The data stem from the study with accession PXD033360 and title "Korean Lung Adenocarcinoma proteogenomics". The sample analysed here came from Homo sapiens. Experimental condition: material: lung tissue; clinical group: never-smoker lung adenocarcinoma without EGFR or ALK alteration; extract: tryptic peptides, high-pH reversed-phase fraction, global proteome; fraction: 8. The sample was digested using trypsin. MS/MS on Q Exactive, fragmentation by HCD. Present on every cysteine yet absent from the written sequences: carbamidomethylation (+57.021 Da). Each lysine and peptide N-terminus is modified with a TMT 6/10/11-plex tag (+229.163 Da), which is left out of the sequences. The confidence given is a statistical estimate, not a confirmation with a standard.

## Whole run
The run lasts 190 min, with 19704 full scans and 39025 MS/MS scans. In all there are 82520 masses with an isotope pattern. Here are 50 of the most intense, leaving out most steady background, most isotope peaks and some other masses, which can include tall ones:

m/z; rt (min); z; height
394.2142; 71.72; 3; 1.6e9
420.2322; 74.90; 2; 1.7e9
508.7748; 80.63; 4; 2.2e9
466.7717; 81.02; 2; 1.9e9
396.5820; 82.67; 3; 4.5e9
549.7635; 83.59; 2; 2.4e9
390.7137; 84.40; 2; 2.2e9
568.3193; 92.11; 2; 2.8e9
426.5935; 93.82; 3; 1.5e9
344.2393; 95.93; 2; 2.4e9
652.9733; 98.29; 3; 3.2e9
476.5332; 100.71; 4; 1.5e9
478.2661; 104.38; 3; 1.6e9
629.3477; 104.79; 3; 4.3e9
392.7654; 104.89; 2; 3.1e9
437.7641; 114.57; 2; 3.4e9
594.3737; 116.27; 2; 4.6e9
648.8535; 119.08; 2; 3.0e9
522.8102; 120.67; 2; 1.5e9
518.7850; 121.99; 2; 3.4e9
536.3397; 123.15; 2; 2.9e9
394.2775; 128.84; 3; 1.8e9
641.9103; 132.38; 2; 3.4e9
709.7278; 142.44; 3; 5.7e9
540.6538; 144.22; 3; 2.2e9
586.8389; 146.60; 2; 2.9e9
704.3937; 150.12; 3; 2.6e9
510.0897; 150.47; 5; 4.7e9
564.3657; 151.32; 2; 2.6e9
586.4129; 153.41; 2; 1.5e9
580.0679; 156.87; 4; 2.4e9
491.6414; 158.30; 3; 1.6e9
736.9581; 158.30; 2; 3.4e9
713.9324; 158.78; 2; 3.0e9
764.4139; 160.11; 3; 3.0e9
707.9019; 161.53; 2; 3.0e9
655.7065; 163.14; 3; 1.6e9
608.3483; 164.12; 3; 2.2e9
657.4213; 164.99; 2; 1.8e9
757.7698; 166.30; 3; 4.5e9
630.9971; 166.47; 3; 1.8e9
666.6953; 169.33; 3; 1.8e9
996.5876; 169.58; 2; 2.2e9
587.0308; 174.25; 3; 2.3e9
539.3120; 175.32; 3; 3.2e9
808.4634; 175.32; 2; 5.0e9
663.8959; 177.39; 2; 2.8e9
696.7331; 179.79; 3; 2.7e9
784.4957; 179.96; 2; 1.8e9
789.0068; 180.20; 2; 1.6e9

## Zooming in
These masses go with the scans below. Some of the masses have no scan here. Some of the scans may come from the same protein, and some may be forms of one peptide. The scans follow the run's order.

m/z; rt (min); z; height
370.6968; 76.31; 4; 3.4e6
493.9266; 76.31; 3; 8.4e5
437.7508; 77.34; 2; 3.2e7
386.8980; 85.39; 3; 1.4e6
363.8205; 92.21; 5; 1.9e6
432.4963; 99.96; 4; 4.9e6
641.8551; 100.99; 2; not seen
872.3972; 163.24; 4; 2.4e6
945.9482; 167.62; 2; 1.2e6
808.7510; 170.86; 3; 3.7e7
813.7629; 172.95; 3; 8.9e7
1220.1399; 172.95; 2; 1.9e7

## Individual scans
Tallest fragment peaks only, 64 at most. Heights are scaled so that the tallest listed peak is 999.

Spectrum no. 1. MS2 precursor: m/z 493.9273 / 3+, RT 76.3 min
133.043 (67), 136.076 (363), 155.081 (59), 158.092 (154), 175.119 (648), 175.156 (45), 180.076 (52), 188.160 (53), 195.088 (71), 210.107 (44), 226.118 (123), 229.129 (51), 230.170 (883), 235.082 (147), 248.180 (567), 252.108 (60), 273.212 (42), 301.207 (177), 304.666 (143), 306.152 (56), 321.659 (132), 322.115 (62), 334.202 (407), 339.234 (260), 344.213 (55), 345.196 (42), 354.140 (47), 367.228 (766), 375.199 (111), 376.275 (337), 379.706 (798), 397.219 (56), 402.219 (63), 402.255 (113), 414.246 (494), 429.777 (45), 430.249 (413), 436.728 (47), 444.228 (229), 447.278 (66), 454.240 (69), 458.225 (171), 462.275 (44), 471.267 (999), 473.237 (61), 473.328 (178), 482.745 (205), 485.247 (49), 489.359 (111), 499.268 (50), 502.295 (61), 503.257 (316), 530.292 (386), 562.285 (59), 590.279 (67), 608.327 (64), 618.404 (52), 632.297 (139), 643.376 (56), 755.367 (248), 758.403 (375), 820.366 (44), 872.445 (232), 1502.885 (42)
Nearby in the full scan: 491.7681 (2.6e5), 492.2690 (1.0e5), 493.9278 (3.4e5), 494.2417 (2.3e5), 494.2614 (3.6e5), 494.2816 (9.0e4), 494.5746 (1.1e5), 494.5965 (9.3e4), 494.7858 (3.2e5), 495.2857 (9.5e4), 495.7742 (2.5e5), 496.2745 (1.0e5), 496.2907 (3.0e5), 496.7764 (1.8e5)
Top hit: HYLDNHGPAAR 99%
From: Lysophospholipase D GDPD3 (GDPD3, Q7L5L3)
Peak labels: immonium Y at 136.076, int(GP) at 155.081, y1-NH3 at 158.092, y1 at 175.119, int(HG) at 195.088, int(GPA) at 226.118, y2-NH3 at 229.129, cleaved tag at 230.170, int(NH) at 252.108, y6²⁺ at 304.666, a1 at 339.234, b1 at 367.228, b4²⁺ at 379.706, y4-NH3 at 397.219, y4 at 414.246, b5²⁺ at 436.728, y5-NH3 at 454.240, y5 at 471.267, a2 at 502.295, b2 at 530.292, y6 at 608.327, b3 at 643.376, b4 at 758.403, y8-NH3 at 820.366, b5 at 872.445

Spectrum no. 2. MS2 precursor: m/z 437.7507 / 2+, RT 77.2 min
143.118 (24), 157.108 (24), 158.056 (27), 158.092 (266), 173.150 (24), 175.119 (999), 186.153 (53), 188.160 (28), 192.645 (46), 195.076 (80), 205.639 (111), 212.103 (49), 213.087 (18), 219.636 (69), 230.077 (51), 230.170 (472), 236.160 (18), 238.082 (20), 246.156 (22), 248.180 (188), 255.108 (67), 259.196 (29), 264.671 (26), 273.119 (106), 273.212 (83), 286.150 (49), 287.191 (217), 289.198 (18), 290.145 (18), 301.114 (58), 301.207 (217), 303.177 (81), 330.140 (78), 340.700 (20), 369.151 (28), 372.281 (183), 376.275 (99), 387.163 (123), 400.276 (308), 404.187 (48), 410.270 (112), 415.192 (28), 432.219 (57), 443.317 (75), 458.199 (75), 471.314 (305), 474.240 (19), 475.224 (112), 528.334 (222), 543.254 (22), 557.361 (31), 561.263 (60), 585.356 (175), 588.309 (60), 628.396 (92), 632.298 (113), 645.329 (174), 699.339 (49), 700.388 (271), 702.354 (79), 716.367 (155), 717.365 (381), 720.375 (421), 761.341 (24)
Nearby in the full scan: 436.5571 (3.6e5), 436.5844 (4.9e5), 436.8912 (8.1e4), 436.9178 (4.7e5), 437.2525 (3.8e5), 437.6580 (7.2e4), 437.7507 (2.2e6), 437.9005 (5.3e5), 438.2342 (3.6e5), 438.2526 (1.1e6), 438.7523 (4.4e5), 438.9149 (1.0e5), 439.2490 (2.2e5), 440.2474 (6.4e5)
Top hit: GLAGGDR 99%
From: Microtubule-associated protein 1S (MAP1S, Q66K74)
Peak labels: y1-H2O at 157.108, y1-NH3 at 158.092, y1 at 175.119, int(GGD) at 230.077, cleaved tag at 230.170, a1 at 259.196, y2-NH3 at 273.119, b1 at 287.191, y2 at 290.145, int(AGGD) at 301.114, y3-NH3 at 330.140, a2 at 372.281, y4-NH3 at 387.163, b2 at 400.276, y4 at 404.187, a3 at 443.317, y5-NH3 at 458.199, b3 at 471.314, y5 at 475.224, b4 at 528.334, a5 at 557.361, b5 at 585.356, y6 at 588.309, b6 at 700.388

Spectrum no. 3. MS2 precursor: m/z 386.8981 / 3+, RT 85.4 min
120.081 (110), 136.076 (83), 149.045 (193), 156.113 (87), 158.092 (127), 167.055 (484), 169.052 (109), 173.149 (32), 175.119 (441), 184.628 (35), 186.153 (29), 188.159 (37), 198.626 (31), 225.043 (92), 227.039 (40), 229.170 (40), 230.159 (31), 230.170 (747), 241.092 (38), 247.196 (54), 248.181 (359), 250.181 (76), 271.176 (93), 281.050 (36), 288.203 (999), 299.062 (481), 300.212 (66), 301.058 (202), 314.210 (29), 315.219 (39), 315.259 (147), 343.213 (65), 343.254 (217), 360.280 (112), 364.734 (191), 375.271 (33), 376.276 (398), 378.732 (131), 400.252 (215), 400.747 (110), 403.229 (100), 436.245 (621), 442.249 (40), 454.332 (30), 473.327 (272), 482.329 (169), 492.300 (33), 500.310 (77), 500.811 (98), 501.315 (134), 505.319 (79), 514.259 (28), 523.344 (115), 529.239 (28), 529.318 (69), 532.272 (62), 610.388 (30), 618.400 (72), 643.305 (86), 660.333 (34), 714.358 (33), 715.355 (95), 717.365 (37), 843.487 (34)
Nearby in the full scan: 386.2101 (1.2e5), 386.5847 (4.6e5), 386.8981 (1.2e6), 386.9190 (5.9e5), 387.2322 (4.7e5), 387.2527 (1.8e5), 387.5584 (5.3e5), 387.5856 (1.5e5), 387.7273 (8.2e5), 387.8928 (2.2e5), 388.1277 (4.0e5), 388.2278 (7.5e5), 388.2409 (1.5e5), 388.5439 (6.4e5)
Top hit: IRQEDLR 99%
From: Triple functional domain protein (TRIO, O75962) (or a close relative)
Peak labels: y1-NH3 at 158.092, y1 at 175.119, cleaved tag at 230.170, b2²⁺ at 250.181, y2-NH3 at 271.176, y2 at 288.203, b3²⁺ at 314.210, a1 at 315.259, b1 at 343.254, b4²⁺ at 378.732, y3 at 403.229, b5²⁺ at 436.245, b2-NH3 at 482.329, y4-H2O at 514.259, int(RQED) at 529.239, y4 at 532.272, b3-NH3 at 610.388, y5-NH3 at 643.305, y5 at 660.333

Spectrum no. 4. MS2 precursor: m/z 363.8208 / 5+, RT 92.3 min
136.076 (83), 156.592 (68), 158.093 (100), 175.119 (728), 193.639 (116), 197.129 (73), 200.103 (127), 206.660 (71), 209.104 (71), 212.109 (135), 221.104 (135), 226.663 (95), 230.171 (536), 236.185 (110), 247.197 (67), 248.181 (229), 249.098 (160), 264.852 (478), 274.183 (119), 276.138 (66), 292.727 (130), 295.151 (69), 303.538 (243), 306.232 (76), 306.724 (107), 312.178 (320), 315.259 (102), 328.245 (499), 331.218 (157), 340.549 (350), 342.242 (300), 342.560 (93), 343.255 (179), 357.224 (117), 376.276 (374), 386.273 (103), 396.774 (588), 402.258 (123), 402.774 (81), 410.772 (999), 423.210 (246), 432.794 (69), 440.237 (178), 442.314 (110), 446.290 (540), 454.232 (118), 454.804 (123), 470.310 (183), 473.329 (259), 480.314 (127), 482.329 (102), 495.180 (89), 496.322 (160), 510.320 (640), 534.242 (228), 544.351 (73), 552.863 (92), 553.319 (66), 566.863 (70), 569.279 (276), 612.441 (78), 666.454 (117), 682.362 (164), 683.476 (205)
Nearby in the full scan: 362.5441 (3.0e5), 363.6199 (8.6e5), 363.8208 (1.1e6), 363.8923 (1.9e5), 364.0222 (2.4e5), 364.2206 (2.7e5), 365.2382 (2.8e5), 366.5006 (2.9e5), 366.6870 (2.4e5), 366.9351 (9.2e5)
Top hit: RIIAHAQLLEQHR selected as M+1 99%
From: Multifunctional protein CAD (CAD, P27708)
Peak labels: y2²⁺ at 156.592, y1-NH3 at 158.093, y1 at 175.119, b1²⁺ at 193.639, int(AQ) at 200.103, int(AH) at 209.104, y3-NH3²⁺ at 212.109, cleaved tag at 230.171, b5³⁺ at 274.183, y4-H2O²⁺ at 276.138, y2-NH3 at 295.151, b3²⁺ at 306.724, y2 at 312.178, b7³⁺ at 340.549, b4²⁺ at 342.242, b1 at 386.273, b5-NH3²⁺ at 402.258, b5²⁺ at 410.772, y3-NH3 at 423.210, y3 at 440.237, b6²⁺ at 446.290, b2-NH3 at 482.329, b7²⁺ at 510.320, b8²⁺ at 566.863, y4 at 569.279, b3 at 612.441, b4-NH3 at 666.454, y5 at 682.362, b4 at 683.476

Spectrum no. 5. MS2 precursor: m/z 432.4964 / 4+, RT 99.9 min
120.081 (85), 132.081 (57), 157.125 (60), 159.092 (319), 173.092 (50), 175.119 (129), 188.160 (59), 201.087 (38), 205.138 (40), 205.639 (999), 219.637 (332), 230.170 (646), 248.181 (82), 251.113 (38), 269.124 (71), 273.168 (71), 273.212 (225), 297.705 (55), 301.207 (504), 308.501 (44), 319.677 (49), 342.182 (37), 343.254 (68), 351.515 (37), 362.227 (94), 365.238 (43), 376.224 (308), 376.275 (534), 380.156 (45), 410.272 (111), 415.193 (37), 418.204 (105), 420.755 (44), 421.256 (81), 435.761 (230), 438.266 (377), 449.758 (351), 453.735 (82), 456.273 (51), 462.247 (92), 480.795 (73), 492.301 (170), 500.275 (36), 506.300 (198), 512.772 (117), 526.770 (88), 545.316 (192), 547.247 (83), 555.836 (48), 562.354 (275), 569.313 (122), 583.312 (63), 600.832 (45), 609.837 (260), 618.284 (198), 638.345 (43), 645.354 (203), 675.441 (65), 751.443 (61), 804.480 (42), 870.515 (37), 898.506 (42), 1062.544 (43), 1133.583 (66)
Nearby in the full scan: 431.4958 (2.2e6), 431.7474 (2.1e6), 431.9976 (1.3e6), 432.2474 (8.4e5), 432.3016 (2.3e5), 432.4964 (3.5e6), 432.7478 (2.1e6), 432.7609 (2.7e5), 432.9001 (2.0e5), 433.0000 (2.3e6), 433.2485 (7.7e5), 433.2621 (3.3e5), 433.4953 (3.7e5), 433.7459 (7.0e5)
Top hit: AHAEERELWK 99%
From: Coiled-coil domain-containing protein 91 (CCDC91, Q7Z6B0)
Peak labels: immonium W at 159.092, int(AE-CO) at 173.092, int(AE) at 201.087, b2²⁺ at 219.637, cleaved tag at 230.170, y2-NH3²⁺ at 273.168, a1 at 273.212, b1 at 301.207, b6³⁺ at 308.501, b4²⁺ at 319.677, b7³⁺ at 351.515, y1 at 376.275, a2 at 410.272, int(EER) at 415.193, b2 at 438.266, b6-NH3²⁺ at 453.735, b6²⁺ at 462.247, y5²⁺ at 480.795, b7²⁺ at 526.770, y6²⁺ at 545.316, y2 at 562.354, b8²⁺ at 583.312, y7-H2O²⁺ at 600.832, y7²⁺ at 609.837, b4 at 638.345, y8²⁺ at 645.354, y3 at 675.441, y4 at 804.480

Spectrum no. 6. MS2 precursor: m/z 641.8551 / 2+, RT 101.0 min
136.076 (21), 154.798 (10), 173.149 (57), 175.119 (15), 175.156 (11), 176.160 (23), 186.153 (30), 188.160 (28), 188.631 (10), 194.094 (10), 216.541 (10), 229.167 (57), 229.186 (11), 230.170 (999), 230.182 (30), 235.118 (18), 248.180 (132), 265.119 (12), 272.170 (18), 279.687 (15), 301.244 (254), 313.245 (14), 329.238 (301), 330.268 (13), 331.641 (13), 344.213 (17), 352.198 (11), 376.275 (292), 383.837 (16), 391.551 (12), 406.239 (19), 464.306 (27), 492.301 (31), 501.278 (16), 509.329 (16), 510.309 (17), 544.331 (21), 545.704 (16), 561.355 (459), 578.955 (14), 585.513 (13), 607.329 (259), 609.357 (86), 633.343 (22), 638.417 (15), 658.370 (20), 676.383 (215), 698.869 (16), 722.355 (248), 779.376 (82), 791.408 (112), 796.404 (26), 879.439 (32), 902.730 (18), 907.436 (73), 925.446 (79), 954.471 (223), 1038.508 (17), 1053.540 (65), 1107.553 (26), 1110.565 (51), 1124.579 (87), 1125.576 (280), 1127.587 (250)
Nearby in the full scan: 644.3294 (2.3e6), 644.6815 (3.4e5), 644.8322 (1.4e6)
Top hit: VYDDGQK 99%
From: Palmdelphin (PALMD, Q9NP74)
Peak labels: immonium Y at 136.076, cleaved tag at 230.170, a1 at 301.244, b1 at 329.238, y1 at 376.275, a2 at 464.306, b2 at 492.301, y3-NH3 at 544.331, y3 at 561.355, b3 at 607.329, prec-NH3²⁺ at 633.343, y4-H2O at 658.370, y4 at 676.383, b4 at 722.355, b5 at 779.376, y5 at 791.408, a6 at 879.439, b6 at 907.436, y6 at 954.471

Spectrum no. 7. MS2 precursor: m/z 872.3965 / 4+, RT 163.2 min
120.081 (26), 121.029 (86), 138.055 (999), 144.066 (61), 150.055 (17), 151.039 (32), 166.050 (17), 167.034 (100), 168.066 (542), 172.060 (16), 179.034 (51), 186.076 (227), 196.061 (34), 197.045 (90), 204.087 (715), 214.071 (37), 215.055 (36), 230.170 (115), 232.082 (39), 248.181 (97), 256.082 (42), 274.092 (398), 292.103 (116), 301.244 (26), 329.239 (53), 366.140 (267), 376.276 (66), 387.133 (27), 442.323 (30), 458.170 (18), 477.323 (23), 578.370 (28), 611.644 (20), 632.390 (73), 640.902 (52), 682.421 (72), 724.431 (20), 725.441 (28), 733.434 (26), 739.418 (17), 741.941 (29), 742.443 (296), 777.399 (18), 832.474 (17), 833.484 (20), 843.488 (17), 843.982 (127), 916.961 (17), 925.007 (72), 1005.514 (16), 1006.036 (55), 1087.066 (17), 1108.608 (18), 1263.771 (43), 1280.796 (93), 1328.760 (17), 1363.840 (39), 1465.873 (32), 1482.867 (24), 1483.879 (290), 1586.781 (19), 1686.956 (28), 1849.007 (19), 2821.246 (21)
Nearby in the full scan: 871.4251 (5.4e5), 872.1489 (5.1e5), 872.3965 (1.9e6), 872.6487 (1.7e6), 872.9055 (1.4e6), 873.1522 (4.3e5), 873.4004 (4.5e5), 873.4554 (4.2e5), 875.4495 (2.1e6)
Top hit: VLN(+2204.77)FTTK selected as M+1 90%
From: Complement component C6 (C6, P13671)
Peak labels: immonium F at 120.081, ox HexNAc fragment at 138.055, ox HexNAc fragment at 144.066, ox HexNAc-2H2O at 168.066, ox HexNAc-H2O at 186.076, ox HexNAc at 204.087, cleaved tag at 230.170, ox NeuAc-H2O at 274.092, ox NeuAc at 292.103, a1 at 301.244, b1 at 329.239, ox HexHexNAc at 366.140, y1 at 376.276, b2 at 442.323, y2 at 477.323, y3 at 578.370, Y0²⁺ at 640.902, y4 at 725.441, Y1²⁺ at 742.443, Y2²⁺ at 843.982, Y3²⁺ at 925.007, Y4²⁺ at 1006.036, Y5²⁺ at 1087.066, Y0 at 1280.796, Y1 at 1483.879, Y2 at 1686.956, Y3 at 1849.007

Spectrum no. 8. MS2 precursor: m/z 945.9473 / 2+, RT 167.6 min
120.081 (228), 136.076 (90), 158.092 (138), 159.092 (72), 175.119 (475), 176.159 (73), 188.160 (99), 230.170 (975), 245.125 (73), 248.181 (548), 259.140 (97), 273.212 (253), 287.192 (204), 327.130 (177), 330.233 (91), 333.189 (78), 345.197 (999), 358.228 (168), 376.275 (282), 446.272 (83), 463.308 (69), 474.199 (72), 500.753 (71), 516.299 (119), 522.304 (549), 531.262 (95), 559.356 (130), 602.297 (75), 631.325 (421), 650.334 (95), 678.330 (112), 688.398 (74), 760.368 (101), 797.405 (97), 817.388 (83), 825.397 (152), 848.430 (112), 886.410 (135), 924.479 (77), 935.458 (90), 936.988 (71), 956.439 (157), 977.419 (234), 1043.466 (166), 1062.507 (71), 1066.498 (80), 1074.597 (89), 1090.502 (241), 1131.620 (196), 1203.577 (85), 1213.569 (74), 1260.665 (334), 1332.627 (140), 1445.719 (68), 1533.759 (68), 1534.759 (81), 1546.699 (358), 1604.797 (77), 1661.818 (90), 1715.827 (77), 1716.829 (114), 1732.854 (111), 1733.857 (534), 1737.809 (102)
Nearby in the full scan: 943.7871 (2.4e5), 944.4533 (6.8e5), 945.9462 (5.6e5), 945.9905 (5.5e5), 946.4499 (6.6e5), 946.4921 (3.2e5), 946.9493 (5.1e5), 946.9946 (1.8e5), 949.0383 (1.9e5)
Top hit: N(+0.98)GEFFMSPNDFVTR 99%
From: Electrogenic aspartate/glutamate antiporter SLC25A13, mitochondrial (SLC25A13, Q9UJS0)
Peak labels: immonium F at 120.081, y1-NH3 at 158.092, y1 at 175.119, cleaved tag at 230.170, y2-NH3 at 259.140, int(PND) at 327.130, b1 at 345.197, int(PNDF) at 474.199, y4 at 522.304, b3 at 531.262, a4 at 650.334, b4 at 678.330, a5 at 797.405, b5 at 825.397, y7 at 848.430, y8 at 935.458, b6 at 956.439, b7 at 1043.466, y9 at 1066.498, y10 at 1213.569, y13 at 1546.699

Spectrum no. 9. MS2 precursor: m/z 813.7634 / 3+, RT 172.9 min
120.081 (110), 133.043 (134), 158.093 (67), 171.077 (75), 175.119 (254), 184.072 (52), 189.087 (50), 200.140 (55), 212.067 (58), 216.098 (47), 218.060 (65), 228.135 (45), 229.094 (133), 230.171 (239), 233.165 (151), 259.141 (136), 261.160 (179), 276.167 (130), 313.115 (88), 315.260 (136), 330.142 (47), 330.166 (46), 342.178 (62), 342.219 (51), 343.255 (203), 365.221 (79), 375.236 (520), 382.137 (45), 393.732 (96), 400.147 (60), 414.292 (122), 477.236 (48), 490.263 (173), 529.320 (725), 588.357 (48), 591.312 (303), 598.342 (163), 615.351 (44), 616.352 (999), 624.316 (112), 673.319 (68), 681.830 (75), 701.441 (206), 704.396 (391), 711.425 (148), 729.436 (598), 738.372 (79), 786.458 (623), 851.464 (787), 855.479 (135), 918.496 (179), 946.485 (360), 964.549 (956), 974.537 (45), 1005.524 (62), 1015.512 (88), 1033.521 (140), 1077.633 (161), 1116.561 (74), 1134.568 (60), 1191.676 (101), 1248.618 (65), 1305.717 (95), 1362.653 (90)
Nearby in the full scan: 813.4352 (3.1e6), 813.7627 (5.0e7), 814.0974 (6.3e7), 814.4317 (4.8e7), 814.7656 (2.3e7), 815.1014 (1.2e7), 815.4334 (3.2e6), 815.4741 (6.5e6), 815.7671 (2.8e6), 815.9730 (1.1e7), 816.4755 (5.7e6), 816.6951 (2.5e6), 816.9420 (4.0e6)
Top hit: IADSIGCSTNNILFLTDVTR 99%
From: Enolase-phosphatase E1 (ENOPH1, Q9UHY7)
Peak labels: immonium F at 120.081, immonium C(cam) at 133.043, y1-NH3 at 158.093, int(ST-H2O) at 171.077, y1 at 175.119, int(ST) at 189.087, int(NI-CO) at 200.140, int(TN) at 216.098, int(GC) at 218.060, int(NI) at 228.135, int(NN) at 229.094, cleaved tag at 230.171, int(LF-CO) at 233.165, y2-NH3 at 259.141, int(LF) at 261.160, y2 at 276.167, a1 at 315.260, int(TNN) at 330.142, int(LTD) at 330.166, int(NNI) at 342.178, b1 at 343.255, y3 at 375.236, b2 at 414.292, int(FLTD) at 477.236, y4 at 490.263, b3 at 529.320, a4 at 588.357, y5 at 591.312, b4-H2O at 598.342, b4 at 616.352, a5 at 701.441, y6 at 704.396, b5-H2O at 711.425, b5 at 729.436, b6 at 786.458, y7 at 851.464, a7 at 918.496, b7 at 946.485, y8 at 964.549, a8 at 1005.524, b8-H2O at 1015.512, b8 at 1033.521, y9 at 1077.633, b9-H2O at 1116.561, b9 at 1134.568, y10 at 1191.676, b10 at 1248.618, y11 at 1305.717, b11 at 1362.653

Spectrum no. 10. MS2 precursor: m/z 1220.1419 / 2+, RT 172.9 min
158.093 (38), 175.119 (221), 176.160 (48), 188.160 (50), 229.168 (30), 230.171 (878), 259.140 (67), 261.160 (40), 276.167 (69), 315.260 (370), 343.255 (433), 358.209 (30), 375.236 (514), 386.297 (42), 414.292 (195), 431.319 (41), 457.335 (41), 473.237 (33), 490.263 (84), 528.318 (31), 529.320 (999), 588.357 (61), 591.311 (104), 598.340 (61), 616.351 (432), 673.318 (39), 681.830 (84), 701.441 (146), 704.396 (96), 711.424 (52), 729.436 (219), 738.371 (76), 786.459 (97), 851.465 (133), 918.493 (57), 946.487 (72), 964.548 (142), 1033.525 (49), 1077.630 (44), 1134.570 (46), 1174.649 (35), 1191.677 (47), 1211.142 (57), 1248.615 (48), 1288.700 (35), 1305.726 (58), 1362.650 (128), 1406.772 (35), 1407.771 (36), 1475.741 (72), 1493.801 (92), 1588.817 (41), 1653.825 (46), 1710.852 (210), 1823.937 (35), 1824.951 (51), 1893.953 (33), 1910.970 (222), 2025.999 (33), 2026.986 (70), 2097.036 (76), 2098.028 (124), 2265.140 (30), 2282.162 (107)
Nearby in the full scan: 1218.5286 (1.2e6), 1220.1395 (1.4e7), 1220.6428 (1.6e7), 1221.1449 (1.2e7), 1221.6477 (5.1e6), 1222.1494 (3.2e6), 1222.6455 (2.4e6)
Same neutral mass as scan 9, at another charge and at about the same time. The peaks in common include scan 9's y4, y5, y6, y7, y8, y9, y10 and y11.
Top hit: IADSIGCSTNNILFLTDVTR 99%
From: Enolase-phosphatase E1 (ENOPH1, Q9UHY7)
Peak labels: y1-NH3 at 158.093, y1 at 175.119, cleaved tag at 230.171, y2-NH3 at 259.140, int(LF) at 261.160, y2 at 276.167, a1 at 315.260, b1 at 343.255, y3-NH3 at 358.209, y3 at 375.236, a2 at 386.297, b2 at 414.292, y4-NH3 at 473.237, y4 at 490.263, b3 at 529.320, a4 at 588.357, y5 at 591.311, b4-H2O at 598.340, b4 at 616.351, a5 at 701.441, y6 at 704.396, b5-H2O at 711.424, b5 at 729.436, b6 at 786.459, y7 at 851.465, a7 at 918.493, b7 at 946.487, y8 at 964.548, b8 at 1033.525, y9 at 1077.630, b9 at 1134.570, y10-NH3 at 1174.649, y10 at 1191.677, prec-H2O²⁺ at 1211.142, b10 at 1248.615, y11-NH3 at 1288.700, y11 at 1305.726, b11 at 1362.650, y12 at 1406.772, y12 isotope at 1407.771, b12 at 1475.741, y13 at 1493.801, b13 at 1588.817, y14 at 1653.825, y15 at 1710.852, y16 at 1823.937, y16 isotope at 1824.951, y17-NH3 at 1893.953, y17 at 1910.970, y18 at 2025.999, y18 isotope at 2026.986, y19 at 2097.036, y19 isotope at 2098.028

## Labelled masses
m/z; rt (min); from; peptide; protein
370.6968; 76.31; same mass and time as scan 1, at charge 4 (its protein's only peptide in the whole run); HYLDNHGPAAR; GDPD3 (rests on one peptide)
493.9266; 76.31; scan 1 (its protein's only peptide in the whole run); HYLDNHGPAAR; GDPD3 (rests on one peptide)
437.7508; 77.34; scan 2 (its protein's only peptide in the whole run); GLAGGDR; MAP1S (rests on one peptide)
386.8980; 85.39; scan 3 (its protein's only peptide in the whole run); IRQEDLR; TRIO (or a close relative) (rests on one peptide)
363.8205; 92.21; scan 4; RIIAHAQLLEQHR selected as M+1; CAD
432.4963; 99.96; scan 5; AHAEERELWK; CCDC91
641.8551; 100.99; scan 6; VYDDGQK; PALMD
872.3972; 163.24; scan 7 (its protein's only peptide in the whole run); VLN(+2204.77)FTTK selected as M+1; C6 (rests on one peptide)
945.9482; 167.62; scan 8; N(+0.98)GEFFMSPNDFVTR; SLC25A13
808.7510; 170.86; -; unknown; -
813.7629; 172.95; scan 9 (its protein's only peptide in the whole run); IADSIGCSTNNILFLTDVTR; ENOPH1 (rests on one peptide)
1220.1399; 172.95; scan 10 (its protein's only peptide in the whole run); IADSIGCSTNNILFLTDVTR; ENOPH1 (rests on one peptide)